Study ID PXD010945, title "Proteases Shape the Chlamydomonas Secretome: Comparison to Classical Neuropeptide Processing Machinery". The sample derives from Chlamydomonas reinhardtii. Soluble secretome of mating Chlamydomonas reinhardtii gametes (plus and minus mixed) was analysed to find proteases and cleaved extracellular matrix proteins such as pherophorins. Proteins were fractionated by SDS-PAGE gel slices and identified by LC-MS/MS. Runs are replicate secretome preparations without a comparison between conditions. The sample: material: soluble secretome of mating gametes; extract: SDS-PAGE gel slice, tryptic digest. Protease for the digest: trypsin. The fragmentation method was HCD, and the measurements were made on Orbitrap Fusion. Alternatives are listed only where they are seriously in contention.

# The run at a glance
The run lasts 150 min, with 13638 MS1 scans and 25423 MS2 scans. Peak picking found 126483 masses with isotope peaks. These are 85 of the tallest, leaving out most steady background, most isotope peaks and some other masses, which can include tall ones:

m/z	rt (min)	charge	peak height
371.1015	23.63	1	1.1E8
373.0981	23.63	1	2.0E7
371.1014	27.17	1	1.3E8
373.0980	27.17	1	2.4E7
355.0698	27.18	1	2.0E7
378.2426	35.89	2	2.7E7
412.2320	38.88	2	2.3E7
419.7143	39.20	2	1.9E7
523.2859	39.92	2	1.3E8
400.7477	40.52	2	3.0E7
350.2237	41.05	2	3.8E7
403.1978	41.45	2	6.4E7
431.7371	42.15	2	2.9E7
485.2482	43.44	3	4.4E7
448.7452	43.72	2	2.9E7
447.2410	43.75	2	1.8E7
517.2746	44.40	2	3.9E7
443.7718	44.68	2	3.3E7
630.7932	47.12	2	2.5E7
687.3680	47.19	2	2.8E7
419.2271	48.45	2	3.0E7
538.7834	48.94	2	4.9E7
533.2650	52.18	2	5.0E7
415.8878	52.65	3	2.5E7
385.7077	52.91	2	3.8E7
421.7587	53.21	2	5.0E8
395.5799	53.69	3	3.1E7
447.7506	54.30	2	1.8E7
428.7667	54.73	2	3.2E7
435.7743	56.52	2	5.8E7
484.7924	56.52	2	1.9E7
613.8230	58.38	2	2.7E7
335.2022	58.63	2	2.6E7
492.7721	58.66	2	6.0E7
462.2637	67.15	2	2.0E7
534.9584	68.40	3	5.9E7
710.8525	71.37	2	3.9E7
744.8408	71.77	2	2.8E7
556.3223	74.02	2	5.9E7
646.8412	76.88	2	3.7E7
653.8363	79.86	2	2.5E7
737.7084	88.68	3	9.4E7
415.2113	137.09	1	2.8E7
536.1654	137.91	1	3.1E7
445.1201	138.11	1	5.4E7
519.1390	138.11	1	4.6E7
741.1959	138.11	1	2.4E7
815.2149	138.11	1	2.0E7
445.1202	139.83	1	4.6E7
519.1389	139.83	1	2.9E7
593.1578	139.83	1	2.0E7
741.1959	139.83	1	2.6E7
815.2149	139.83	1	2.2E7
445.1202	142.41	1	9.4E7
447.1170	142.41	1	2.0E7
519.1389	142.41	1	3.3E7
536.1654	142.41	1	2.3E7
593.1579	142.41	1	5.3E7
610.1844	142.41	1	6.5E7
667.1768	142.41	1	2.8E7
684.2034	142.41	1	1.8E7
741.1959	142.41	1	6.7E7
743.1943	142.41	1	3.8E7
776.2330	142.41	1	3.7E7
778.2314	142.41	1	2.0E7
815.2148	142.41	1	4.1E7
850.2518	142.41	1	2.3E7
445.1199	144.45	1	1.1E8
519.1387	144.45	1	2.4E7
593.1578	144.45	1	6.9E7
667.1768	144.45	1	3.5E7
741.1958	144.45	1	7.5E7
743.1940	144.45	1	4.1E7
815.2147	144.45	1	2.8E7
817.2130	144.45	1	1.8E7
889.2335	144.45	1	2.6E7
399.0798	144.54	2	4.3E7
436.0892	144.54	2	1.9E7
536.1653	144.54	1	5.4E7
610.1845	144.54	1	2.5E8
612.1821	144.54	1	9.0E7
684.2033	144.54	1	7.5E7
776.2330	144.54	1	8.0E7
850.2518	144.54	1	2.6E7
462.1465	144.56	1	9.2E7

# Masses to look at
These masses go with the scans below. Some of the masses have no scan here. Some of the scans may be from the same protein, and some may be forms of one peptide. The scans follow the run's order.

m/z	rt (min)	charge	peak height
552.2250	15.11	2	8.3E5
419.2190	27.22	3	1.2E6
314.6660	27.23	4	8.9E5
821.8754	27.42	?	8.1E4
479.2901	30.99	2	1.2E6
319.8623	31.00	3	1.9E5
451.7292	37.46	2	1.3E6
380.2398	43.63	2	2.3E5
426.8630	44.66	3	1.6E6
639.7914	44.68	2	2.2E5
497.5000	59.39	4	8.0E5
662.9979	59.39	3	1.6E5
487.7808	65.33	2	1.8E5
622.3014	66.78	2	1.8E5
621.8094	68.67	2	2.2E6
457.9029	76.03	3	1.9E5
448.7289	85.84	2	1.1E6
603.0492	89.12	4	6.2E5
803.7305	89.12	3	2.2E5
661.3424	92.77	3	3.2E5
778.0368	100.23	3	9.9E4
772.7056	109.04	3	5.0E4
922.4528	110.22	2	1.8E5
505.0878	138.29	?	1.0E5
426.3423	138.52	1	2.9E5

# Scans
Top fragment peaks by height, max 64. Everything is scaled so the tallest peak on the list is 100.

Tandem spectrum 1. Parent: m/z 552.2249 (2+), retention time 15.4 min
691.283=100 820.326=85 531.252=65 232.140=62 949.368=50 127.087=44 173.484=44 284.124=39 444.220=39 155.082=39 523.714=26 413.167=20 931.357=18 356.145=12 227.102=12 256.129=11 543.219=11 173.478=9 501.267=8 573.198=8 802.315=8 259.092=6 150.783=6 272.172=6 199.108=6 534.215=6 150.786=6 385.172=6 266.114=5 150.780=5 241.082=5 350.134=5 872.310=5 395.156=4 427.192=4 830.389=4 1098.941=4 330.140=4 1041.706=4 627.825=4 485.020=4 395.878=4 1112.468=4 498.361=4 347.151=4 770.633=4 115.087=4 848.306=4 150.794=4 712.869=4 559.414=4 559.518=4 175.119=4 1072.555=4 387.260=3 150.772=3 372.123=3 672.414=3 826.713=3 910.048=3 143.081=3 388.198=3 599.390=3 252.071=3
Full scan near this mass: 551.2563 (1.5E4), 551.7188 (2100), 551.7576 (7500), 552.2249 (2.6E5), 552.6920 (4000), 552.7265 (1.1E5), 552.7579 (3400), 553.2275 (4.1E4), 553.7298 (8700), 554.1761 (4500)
Marked peaks: y(1) = 175.119, y(2) = 232.140, y(4) = 444.220, y(5) = 531.252, y(6) = 691.283, y(7) = 820.326, y(8) = 949.368, y(9)^2 = 523.714, b(2) = 155.082, b(3) = 284.124, b(4) = 413.167, b(5) = 573.198, b(8) = 872.310, y(3)-NH3 = 330.140, y(4)-NH3 = 427.192, y(7)-H2O = 802.315, y(8)-H2O = 931.357, b(3)-H2O = 266.114, b(4)-H2O = 395.156, a(2) = 127.087, a(3) = 256.129, a(4) = 385.172, p-H2O^2 = 543.219, int. PE-CO = 199.108, int. PE = 227.102, int. EE-H2O = 241.082, int. EE = 259.092, int. PEE = 356.145
Leading candidate: GPEEC[+57.0215]SPDGR (confidence 99%)
From: L-ascorbate peroxidase (apx1, O49822)

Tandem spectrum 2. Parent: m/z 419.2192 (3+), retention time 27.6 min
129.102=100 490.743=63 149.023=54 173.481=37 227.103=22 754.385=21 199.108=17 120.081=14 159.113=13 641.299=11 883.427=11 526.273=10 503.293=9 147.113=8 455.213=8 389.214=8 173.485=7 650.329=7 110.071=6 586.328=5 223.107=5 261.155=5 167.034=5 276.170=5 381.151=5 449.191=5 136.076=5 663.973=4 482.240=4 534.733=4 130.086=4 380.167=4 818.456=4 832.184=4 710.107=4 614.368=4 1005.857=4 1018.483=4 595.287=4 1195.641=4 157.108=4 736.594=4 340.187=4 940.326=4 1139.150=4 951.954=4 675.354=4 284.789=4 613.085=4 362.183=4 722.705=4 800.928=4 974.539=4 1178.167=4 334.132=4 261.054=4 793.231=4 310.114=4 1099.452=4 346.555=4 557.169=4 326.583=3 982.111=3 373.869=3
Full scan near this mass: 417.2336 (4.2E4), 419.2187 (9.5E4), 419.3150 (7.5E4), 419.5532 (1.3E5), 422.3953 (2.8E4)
Marked peaks: y(1) = 147.113, y(2) = 261.155, y(4) = 389.214, y(5) = 526.273, y(6) = 641.299, y(7) = 754.385, y(8) = 883.427, y(9)^2 = 490.743, b(2) = 276.170, y(1)-H2O = 129.102, y(1)-NH3 = 130.086, int. DHG = 310.114, int. PEI = 340.187, int. HGAN = 380.167, int. DHGA = 381.151, int. PEID = 455.213, immonium H = 110.071, immonium F = 120.081
Leading candidate: FKPEIDHGANK (confidence 99%)
From: L-ascorbate peroxidase (apx1, O49822)

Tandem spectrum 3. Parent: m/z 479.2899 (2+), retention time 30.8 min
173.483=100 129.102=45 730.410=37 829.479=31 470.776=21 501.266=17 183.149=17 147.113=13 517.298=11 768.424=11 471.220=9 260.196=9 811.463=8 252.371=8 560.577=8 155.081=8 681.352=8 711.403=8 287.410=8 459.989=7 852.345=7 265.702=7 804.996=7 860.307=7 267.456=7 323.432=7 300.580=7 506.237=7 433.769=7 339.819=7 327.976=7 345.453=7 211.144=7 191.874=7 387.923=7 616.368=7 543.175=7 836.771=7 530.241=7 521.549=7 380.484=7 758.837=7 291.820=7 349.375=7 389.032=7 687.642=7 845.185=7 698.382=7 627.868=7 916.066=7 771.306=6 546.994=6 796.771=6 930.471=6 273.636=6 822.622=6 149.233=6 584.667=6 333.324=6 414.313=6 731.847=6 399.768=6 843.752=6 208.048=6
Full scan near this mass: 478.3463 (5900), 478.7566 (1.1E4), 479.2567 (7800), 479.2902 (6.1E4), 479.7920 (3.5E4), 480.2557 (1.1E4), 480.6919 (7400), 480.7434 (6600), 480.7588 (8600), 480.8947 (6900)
Marked peaks: y(1) = 147.113, y(2) = 260.196, y(4) = 517.298, y(5) = 616.368, y(6) = 730.410, y(7) = 829.479, b(6) = 698.382, b(7) = 811.463, y(1)-H2O = 129.102, b(2)-NH3 = 211.144, b(6)-NH3 = 681.352, p-NH3^2 = 470.776, int. NVEQ = 471.220
Leading candidate: KVNVEQLK (confidence 99%)
From: L-ascorbate peroxidase (apx1, O49822)

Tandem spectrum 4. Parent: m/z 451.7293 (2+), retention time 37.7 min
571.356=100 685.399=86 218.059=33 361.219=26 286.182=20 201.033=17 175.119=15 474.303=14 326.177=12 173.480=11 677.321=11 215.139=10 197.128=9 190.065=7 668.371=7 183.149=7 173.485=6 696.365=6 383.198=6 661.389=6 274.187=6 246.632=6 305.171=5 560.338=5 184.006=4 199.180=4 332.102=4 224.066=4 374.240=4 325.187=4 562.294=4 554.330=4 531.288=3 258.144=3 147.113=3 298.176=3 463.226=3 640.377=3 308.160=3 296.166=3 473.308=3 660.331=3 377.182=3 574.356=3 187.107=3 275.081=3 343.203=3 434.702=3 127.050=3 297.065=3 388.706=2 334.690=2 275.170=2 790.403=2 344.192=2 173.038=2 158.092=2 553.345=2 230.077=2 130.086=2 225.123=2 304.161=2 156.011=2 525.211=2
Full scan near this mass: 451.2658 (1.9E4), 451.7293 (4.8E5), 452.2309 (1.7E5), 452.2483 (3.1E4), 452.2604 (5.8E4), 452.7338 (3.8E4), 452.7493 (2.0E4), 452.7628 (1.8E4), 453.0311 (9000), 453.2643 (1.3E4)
Marked peaks: y(1) = 175.119, y(2) = 274.187, y(3) = 361.219, y(4) = 474.303, y(5) = 571.356, y(5)^2 = 286.182, y(6) = 685.399, y(6)^2 = 343.203, b(2) = 218.059, b(3) = 332.102, y(1)-NH3 = 158.092, y(3)-NH3 = 344.192, y(5)-H2O = 553.345, y(5)-NH3 = 554.330, y(6)-NH3 = 668.371, y(6)-NH3^2 = 334.690, b(5)-NH3 = 525.211, a(2) = 190.065, int. SV = 187.107, int. C[+57.0215]N = 275.081, int. PIS = 298.176, int. NPI = 325.187
Leading candidate: GC[+57.0215]NPISVR (confidence 99%)
From: L-ascorbate peroxidase (apx1, O49822)

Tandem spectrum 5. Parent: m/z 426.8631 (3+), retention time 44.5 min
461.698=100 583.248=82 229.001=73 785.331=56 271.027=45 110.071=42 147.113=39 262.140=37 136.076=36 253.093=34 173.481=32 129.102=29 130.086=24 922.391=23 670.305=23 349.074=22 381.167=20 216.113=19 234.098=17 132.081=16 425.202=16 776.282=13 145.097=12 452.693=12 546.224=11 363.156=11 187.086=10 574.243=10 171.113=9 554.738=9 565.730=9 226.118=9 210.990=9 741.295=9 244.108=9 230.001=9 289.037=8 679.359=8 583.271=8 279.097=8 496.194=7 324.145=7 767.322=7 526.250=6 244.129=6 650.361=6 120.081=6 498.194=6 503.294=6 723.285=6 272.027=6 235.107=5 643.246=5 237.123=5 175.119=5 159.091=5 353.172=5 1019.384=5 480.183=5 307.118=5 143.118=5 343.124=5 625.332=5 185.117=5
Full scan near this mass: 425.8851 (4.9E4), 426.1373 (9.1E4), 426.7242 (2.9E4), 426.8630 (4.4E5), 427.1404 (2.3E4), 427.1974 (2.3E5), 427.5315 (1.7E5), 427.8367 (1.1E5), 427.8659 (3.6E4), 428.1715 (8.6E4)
Marked peaks: y(1) = 147.113, y(2) = 262.140, y(3) = 425.202, y(4) = 526.250, y(5) = 583.271, y(6) = 670.305, y(7) = 785.331, y(8) = 922.391, y(8)^2 = 461.698, y(9)^2 = 554.738, y(10)^2 = 583.248, b(2) = 171.113, y(1)-H2O = 129.102, y(1)-NH3 = 130.086, y(2)-H2O = 244.129, y(7)-H2O = 767.322, y(8)-H2O^2 = 452.693, y(9)-NH3^2 = 546.224, y(10)-H2O^2 = 574.243, a(2) = 143.118, int. GW-CO = 216.113, int. GW = 244.108, int. HD = 253.093, int. YD = 279.097, int. WH = 324.145, int. GWH = 381.167, int. GWHD = 496.194, immonium H = 110.071, immonium Y = 136.076, immonium W = 159.091
Leading candidate: LGWHDSGTYDK (confidence 99%)
From: L-ascorbate peroxidase (apx1, O49822)

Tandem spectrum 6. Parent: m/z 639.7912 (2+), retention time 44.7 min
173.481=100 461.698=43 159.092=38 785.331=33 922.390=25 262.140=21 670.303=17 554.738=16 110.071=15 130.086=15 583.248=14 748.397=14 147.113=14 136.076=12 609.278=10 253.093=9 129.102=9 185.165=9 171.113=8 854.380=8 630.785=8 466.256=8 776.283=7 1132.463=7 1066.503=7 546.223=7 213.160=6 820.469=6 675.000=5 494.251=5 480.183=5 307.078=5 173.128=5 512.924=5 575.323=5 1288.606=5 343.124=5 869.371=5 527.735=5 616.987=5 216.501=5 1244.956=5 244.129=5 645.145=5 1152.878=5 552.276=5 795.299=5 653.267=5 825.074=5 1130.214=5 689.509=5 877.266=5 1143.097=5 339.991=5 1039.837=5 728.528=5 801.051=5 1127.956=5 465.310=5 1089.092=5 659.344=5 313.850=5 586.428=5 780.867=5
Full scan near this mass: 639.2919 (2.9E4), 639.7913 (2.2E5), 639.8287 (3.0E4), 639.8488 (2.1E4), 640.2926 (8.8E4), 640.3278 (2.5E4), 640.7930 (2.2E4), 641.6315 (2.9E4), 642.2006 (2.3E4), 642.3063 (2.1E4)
Same neutral mass as scan 5, in a different charge state and at about the same time. Recurring here: that scan's y(1), y(2), y(6), y(7), y(8), y(8)^2, y(9)^2 and y(10)^2.
Marked peaks: y(1) = 147.113, y(2) = 262.140, y(6) = 670.303, y(7) = 785.331, y(8) = 922.390, y(8)^2 = 461.698, y(9)^2 = 554.738, y(10)^2 = 583.248, b(2) = 171.113, b(4) = 494.251, b(5) = 609.278, b(8) = 854.380, b(10) = 1132.463, y(1)-H2O = 129.102, y(1)-NH3 = 130.086, y(2)-H2O = 244.129, y(9)-NH3^2 = 546.223, a(4) = 466.256, p-H2O^2 = 630.785, int. HD = 253.093, immonium H = 110.071, immonium Y = 136.076, immonium W = 159.092
Leading candidate: LGWHDSGTYDK (confidence 99%)
From: L-ascorbate peroxidase (apx1, O49822)

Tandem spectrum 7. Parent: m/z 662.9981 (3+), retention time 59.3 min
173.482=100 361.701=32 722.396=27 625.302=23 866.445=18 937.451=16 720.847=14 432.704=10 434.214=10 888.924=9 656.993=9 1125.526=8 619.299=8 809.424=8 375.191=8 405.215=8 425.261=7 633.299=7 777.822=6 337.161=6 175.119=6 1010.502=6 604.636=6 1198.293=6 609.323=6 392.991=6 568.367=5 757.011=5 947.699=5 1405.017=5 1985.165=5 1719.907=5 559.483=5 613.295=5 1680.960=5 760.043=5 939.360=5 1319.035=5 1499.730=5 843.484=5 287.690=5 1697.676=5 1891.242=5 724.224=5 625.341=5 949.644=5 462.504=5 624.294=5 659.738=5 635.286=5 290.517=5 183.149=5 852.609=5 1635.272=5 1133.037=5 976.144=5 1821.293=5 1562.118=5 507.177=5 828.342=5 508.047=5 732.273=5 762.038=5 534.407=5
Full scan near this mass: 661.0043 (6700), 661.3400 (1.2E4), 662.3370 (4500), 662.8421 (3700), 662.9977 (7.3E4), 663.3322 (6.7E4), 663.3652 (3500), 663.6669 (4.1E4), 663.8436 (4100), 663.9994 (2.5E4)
Marked peaks: y(1) = 175.119, y(3) = 425.261, y(5) = 625.341, y(6) = 722.396, y(6)^2 = 361.701, y(7) = 809.424, y(7)^2 = 405.215, y(8) = 866.445, y(10) = 1010.502, y(11) = 1125.526, y(14)^2 = 720.847, y(18)^2 = 888.924, y(19)^2 = 937.451, y(19)^3 = 625.302, b(14)^2 = 633.299, b(14)-H2O^2 = 624.294, a(2) = 183.149, p-H2O^3 = 656.993, int. GAAH = 337.161, int. PGAAH = 434.214
Leading candidate: LPGAAHPFADGSGSPAEHLR (confidence 99%)
From: L-ascorbate peroxidase (apx1, O49822)

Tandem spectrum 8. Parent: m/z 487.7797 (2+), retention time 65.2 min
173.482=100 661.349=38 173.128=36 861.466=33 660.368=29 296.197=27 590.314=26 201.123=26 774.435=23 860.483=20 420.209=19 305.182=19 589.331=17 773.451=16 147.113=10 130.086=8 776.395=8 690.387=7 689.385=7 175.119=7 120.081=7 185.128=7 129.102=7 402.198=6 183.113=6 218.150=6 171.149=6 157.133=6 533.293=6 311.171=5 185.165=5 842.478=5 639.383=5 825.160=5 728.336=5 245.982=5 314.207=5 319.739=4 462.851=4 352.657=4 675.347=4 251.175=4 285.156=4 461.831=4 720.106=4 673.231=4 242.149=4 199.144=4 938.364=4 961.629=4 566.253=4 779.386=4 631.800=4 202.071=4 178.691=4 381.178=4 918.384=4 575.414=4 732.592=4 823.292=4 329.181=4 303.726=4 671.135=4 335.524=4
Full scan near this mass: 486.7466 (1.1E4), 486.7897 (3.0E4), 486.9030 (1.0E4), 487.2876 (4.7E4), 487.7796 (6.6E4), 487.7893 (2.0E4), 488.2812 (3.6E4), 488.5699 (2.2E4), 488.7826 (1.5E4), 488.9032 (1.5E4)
Marked peaks: y(1) = 147.113, y(2) = 218.150, y(3) = 305.182, y(4) = 420.209, y(5) = 533.293, y(6) = 590.314, y(7) = 661.349, y(8) = 774.435, y(9) = 861.466, b(2) = 201.123, b(3) = 314.207, y(1)-H2O = 129.102, y(1)-NH3 = 130.086, y(4)-H2O = 402.198, b(2)-H2O = 183.113, b(3)-H2O = 296.197, a(2) = 173.128, int. LA-CO = 157.133, int. LA = 185.128, int. LAG = 242.149, int. SLAG = 329.181
Leading candidate: ISLAGLN[+0.9840]SAK (confidence 99%)
From: Aspartate aminotransferase (CHLRE_02g097900v5, A8I263)

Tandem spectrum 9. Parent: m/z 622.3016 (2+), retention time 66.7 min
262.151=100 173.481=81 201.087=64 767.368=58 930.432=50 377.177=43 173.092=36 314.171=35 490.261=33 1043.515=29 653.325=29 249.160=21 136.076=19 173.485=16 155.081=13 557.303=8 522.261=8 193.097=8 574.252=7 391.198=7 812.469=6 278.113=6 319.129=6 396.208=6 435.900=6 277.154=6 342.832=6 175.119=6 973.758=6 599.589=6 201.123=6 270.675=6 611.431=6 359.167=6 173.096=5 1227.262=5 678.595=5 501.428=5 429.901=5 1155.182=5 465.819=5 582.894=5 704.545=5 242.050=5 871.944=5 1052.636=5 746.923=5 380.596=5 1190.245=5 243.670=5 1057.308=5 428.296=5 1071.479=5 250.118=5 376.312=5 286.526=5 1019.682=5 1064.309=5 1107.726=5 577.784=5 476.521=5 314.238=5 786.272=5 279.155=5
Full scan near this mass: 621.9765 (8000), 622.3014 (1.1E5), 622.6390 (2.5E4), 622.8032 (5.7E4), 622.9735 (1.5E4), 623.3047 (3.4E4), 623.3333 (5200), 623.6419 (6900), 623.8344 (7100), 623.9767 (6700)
Marked peaks: y(1) = 175.119, y(2) = 262.151, y(3) = 377.177, y(4) = 490.261, y(5) = 653.325, y(6) = 767.368, y(7) = 930.432, y(8) = 1043.515, y(8)^2 = 522.261, b(2) = 201.087, b(3) = 314.171, y(3)-H2O = 359.167, b(5)-NH3 = 574.252, a(2) = 173.092, int. LY-CO = 249.160, int. YN-CO = 250.118, int. LY = 277.154, int. YN = 278.113, int. LYN = 391.198, immonium Y = 136.076
Leading candidate: AELYNYIN[+0.9840]SR (confidence 99%)
From: L-ascorbate peroxidase (apx1, O49822)

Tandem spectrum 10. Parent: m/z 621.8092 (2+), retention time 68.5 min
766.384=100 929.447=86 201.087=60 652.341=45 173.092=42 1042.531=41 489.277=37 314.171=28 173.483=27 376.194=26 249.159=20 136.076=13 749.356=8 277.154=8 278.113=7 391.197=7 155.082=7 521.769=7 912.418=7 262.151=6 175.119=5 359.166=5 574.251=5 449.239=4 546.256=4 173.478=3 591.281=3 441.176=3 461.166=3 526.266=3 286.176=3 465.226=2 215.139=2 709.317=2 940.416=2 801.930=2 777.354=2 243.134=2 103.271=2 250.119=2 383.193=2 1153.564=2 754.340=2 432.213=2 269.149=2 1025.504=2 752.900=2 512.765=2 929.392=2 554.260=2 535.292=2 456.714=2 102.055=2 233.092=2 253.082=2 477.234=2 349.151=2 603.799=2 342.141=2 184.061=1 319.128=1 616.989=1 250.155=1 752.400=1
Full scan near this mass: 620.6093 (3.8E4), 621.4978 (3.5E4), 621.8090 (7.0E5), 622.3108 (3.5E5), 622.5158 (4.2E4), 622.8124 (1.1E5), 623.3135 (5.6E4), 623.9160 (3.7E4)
Compared with scan 9, the neutral mass is about 0.98 Da lighter. Recurring here: scan 9's b(2), b(3), y(1) and y(2). Shifted by that mass: that scan's y(3) to 376.194, y(4) to 489.277, y(5) to 652.341, y(6) to 766.384, y(7) to 929.447.
Marked peaks: y(1) = 175.119, y(2) = 262.151, y(3) = 376.194, y(4) = 489.277, y(5) = 652.341, y(6) = 766.384, y(7) = 929.447, y(7)^2 = 465.226, y(8) = 1042.531, y(8)^2 = 521.769, b(2) = 201.087, b(3) = 314.171, b(4) = 477.234, b(5) = 591.281, b(6) = 754.340, y(3)-NH3 = 359.166, y(6)-NH3 = 749.356, y(7)-NH3 = 912.418, y(7)-NH3^2 = 456.714, y(8)-NH3 = 1025.504, y(8)-H2O^2 = 512.765, y(9)-H2O = 1153.564, b(5)-NH3 = 574.251, a(2) = 173.092, a(3) = 286.176, a(4) = 449.239, int. EL-CO = 215.139, int. EL = 243.134, int. LY-CO = 249.159, int. YN-CO = 250.119, int. LY = 277.154, int. YN = 278.113, int. LYN = 391.197, int. YNY = 441.176, int. LYNY = 554.260, immonium E = 102.055, immonium Y = 136.076
Leading candidate: AELYNYINSR (confidence 99%)
From: L-ascorbate peroxidase (apx1, O49822)

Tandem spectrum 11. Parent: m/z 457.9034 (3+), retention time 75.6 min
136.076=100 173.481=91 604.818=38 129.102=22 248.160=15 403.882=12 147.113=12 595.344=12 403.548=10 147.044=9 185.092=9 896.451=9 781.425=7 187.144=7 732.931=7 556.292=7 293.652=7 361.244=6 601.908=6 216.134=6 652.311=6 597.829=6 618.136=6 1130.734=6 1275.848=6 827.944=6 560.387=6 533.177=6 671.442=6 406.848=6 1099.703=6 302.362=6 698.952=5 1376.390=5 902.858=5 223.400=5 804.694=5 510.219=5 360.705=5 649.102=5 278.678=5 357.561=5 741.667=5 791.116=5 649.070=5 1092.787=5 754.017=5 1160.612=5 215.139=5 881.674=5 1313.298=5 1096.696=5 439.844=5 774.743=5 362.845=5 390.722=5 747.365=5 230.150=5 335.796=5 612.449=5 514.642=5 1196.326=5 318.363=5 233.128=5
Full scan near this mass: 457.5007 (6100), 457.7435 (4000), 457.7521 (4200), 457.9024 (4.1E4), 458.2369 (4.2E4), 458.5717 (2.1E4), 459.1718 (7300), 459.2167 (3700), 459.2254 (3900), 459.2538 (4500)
Marked peaks: y(1) = 147.113, y(2) = 248.160, y(3) = 361.244, y(5) = 595.344, y(6) = 781.425, y(7) = 896.451, y(9)^2 = 556.292, y(10)^2 = 604.818, y(10)^3 = 403.548, y(1)-H2O = 129.102, y(2)-H2O = 230.150, a(2) = 233.128, immonium Y = 136.076, y(10)^3 iso1 = 403.882
Leading candidate: YPSKDWSFITK (confidence 99%)
From: Aspartate aminotransferase (CHLRE_02g097900v5, A8I263)

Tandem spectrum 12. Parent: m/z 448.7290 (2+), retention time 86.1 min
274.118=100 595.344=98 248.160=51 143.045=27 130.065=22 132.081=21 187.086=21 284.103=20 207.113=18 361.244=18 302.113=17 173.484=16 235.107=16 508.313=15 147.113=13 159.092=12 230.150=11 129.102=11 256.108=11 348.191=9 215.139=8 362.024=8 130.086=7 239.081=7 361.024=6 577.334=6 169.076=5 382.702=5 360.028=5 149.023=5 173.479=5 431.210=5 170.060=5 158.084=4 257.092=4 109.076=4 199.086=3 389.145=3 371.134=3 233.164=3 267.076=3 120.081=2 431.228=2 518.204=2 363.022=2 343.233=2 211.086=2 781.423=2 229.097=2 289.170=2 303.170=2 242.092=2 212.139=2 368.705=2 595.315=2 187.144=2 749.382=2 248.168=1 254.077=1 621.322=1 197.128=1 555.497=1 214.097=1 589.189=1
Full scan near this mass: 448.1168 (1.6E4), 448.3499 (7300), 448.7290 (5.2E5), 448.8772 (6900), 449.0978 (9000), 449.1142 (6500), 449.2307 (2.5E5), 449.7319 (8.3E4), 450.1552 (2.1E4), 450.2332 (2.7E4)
Relative to scan 11, the neutral mass is about 475.24 Da lighter. Recurring here: scan 11's y(1), y(2), y(3), y(5) and y(6).
Marked peaks: y(1) = 147.113, y(2) = 248.160, y(3) = 361.244, y(4) = 508.313, y(5) = 595.344, y(6) = 781.423, b(2) = 302.113, b(3) = 389.145, y(1)-H2O = 129.102, y(1)-NH3 = 130.086, y(2)-H2O = 230.150, y(3)-H2O = 343.233, y(5)-H2O = 577.334, y(5)-H2O^2 = 289.170, y(6)-NH3^2 = 382.702, b(2)-H2O = 284.103, b(3)-H2O = 371.134, b(4)-H2O = 518.204, a(2) = 274.118, int. IT-CO = 187.144, int. IT-H2O = 197.128, int. SF-CO = 207.113, int. IT = 215.139, int. SF = 235.107, int. SFI = 348.191, immonium F = 120.081, immonium W = 159.092
Leading candidate: DWSFITK (confidence 99%)
From: Aspartate aminotransferase (CHLRE_02g097900v5, A8I263)

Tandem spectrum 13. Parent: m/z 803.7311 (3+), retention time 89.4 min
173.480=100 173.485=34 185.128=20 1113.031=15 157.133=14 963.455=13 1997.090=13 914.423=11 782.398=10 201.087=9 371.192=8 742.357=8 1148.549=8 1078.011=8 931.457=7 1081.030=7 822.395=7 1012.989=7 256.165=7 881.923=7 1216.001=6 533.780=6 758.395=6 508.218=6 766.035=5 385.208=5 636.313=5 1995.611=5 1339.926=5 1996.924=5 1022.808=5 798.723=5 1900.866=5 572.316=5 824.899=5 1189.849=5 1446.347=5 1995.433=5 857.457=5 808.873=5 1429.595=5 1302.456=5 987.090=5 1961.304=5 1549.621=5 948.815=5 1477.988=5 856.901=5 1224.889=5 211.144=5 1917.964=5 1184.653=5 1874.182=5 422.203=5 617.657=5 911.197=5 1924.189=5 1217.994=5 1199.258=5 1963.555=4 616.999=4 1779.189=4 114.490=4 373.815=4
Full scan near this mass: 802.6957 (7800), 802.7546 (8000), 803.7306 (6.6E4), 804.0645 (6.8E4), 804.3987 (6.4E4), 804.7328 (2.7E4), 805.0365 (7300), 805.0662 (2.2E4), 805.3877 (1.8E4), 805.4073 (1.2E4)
Marked peaks: y(4) = 508.218, y(5) = 636.313, y(6) = 822.395, y(13)^2 = 856.901, y(15)^2 = 963.455, y(16)^2 = 1012.989, y(18)^2 = 1113.031, y(18)^3 = 742.357, y(19)^2 = 1148.549, y(19)^3 = 766.035, b(2) = 185.128, b(3) = 256.165, b(4) = 385.208, y(5)-CH4SO = 572.316, y(6)-CH4SO = 758.395, y(13)-CH4SO^2 = 824.899, y(15)-CH4SO^2 = 931.457, y(18)-CH4SO^2 = 1081.030, a(2) = 157.133, p-CH4SO^3 = 782.398, int. AAEV = 371.192
Leading candidate: IAAEVVNDKELFEEWKGEM[+15.9949]R (confidence 90%)
From: Aspartate aminotransferase (CHLRE_02g097900v5, A8I263)

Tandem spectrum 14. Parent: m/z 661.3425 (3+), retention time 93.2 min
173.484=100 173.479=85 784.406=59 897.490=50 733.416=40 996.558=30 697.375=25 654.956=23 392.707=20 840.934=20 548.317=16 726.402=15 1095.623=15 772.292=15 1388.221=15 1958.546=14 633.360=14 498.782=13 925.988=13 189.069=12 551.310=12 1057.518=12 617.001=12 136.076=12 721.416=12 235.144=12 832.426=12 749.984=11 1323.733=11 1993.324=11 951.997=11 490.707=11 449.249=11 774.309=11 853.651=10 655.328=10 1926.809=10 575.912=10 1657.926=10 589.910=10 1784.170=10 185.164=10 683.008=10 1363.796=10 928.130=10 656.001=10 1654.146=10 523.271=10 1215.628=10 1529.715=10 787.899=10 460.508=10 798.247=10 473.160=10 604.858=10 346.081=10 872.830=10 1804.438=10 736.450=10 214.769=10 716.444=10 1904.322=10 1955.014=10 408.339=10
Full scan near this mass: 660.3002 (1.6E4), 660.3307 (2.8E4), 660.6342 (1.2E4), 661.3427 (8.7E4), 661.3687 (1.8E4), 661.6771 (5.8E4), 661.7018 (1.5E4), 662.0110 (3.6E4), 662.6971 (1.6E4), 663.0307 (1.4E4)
Marked peaks: y(7) = 697.375, y(8) = 784.406, y(8)^2 = 392.707, y(9) = 897.490, y(9)^2 = 449.249, y(10) = 996.558, y(10)^2 = 498.782, y(11) = 1095.623, y(11)^2 = 548.317, y(12)^2 = 604.858, y(13) = 1323.733, y(14)^2 = 726.402, y(16)^2 = 840.934, y(18)^2 = 925.988, b(2) = 189.069, b(7) = 774.309, y(16)-NH3^2 = 832.426, int. NDQD = 473.160
Leading candidate: MGLNDQDIVVLSGGHTLGR (confidence 99%)
From: L-ascorbate peroxidase (apx1, O49822)

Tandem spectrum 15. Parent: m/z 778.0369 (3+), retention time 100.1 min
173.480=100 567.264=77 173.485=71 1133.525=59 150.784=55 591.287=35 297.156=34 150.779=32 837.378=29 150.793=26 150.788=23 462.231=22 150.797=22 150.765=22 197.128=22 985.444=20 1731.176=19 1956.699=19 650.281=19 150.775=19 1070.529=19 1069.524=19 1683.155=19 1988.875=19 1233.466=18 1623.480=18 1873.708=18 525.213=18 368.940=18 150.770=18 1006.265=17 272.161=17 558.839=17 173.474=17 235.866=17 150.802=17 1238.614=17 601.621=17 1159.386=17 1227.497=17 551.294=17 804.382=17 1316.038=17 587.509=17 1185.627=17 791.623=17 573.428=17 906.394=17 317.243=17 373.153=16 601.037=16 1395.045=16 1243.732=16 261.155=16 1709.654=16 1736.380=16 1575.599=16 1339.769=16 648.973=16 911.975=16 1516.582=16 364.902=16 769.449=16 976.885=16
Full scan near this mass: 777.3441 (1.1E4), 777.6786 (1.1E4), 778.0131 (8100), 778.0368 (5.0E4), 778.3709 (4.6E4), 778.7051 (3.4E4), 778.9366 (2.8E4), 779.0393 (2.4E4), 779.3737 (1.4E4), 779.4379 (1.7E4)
Marked peaks: y(2) = 261.155, y(7) = 837.378, y(10) = 1133.525, y(10)^2 = 567.264, b(9) = 985.444, y(10)-CH4SO = 1069.524, y(10)-CH4SO iso1 = 1070.529
Leading candidate: QIGM[+15.9949]FSFTGLTPAQVDNM[+15.9949]TNK (confidence 60%)
From: Aspartate aminotransferase (CHLRE_02g097900v5, A8I263), if the peptide is right

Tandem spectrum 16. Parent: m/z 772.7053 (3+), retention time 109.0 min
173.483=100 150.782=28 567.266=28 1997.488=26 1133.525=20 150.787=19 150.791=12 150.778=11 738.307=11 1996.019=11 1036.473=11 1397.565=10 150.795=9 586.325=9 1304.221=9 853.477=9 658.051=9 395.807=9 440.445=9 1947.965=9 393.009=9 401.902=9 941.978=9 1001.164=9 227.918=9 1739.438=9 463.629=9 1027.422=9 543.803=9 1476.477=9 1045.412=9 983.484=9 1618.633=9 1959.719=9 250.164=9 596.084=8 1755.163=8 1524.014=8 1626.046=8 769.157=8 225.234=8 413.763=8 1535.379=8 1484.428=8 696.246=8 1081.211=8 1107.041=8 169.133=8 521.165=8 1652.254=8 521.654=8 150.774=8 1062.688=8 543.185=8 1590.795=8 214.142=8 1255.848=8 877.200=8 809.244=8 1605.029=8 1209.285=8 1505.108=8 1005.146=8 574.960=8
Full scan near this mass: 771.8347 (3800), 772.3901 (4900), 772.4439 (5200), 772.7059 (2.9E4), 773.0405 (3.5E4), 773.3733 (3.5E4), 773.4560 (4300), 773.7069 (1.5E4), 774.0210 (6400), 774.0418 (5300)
Marked peaks: y(6) = 738.307, y(9) = 1036.473, y(10) = 1133.525, y(10)^2 = 567.266
Leading candidate: QIGMFSFTGLTPAQVDNM[+15.9949]TNK (confidence 60%)
From: Aspartate aminotransferase (CHLRE_02g097900v5, A8I263), if the peptide is right

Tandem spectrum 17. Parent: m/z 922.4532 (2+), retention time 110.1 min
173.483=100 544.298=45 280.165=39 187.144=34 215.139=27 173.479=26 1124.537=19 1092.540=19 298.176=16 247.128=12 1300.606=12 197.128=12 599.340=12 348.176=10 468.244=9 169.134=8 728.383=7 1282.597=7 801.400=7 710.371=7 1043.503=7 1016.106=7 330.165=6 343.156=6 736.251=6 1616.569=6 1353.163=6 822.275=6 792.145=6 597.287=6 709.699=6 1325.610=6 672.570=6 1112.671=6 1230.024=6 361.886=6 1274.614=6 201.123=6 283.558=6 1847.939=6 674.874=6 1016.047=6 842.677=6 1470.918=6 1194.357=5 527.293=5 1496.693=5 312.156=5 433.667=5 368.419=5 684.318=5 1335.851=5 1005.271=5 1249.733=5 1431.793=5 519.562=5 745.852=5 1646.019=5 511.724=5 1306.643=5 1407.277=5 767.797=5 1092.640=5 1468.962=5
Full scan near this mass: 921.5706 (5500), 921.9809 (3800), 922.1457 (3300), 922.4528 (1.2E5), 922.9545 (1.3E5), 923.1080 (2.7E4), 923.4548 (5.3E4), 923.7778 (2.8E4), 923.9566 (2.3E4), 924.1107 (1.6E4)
Marked peaks: y(2) = 247.128, y(3) = 348.176, y(5) = 544.298, y(8) = 801.400, b(2) = 201.123, b(3) = 330.165, b(6) = 599.340, b(7) = 728.383, b(9) = 1043.503, b(12) = 1300.606, b(3)-H2O = 312.156, b(7)-H2O = 710.371, b(12)-H2O = 1282.597, int. PVT-H2O = 280.165, int. PVT = 298.176
Leading candidate: LSELGVEWEEGAPVTLD (confidence 99%)
From: L-ascorbate peroxidase (apx1, O49822)

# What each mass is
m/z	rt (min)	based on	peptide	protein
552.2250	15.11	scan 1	GPEEC[+57.0215]SPDGR	apx1
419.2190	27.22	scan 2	FKPEIDHGANK	apx1
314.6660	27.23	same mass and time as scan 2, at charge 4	FKPEIDHGANK	apx1
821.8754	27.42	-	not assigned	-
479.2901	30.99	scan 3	KVNVEQLK	apx1
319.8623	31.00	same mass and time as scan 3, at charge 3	KVNVEQLK	apx1
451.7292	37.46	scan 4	GC[+57.0215]NPISVR	apx1
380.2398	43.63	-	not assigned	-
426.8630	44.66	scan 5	LGWHDSGTYDK	apx1
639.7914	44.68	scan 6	LGWHDSGTYDK	apx1
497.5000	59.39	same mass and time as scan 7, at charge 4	LPGAAHPFADGSGSPAEHLR	apx1
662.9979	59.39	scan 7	LPGAAHPFADGSGSPAEHLR	apx1
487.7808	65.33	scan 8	ISLAGLN[+0.9840]SAK	Aspartate aminotransferase (A8I263)
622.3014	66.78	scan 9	AELYNYIN[+0.9840]SR	apx1
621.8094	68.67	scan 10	AELYNYINSR	apx1
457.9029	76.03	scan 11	YPSKDWSFITK	Aspartate aminotransferase (A8I263)
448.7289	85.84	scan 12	DWSFITK	Aspartate aminotransferase (A8I263)
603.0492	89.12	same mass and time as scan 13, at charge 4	IAAEVVNDKELFEEWKGEM[+15.9949]R	Aspartate aminotransferase (A8I263)
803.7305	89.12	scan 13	IAAEVVNDKELFEEWKGEM[+15.9949]R	Aspartate aminotransferase (A8I263)
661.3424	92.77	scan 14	MGLNDQDIVVLSGGHTLGR	apx1
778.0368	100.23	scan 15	QIGM[+15.9949]FSFTGLTPAQVDNM[+15.9949]TNK (uncertain)	Aspartate aminotransferase (A8I263), if the peptide is right
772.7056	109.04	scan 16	QIGMFSFTGLTPAQVDNM[+15.9949]TNK (uncertain)	Aspartate aminotransferase (A8I263), if the peptide is right
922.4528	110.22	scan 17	LSELGVEWEEGAPVTLD	apx1
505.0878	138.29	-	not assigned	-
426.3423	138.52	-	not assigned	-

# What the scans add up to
- Scans 1, 2, 3, 4, 5, 6, 7, 9, 10, 14 and 17: 9 peptides of L-ascorbate peroxidase (apx1, O49822). These scans cover residues 30-37, 41-69, 86-96, 148-177, 183-201 and 311-327 of its 327 residues.
- Scans 8, 11, 12 and 13: 4 peptides of Aspartate aminotransferase (CHLRE_02g097900v5, A8I263). These scans cover residues 322-341, 362-372 and 404-413 of its 428 residues. Scans 15 and 16 may belong here too.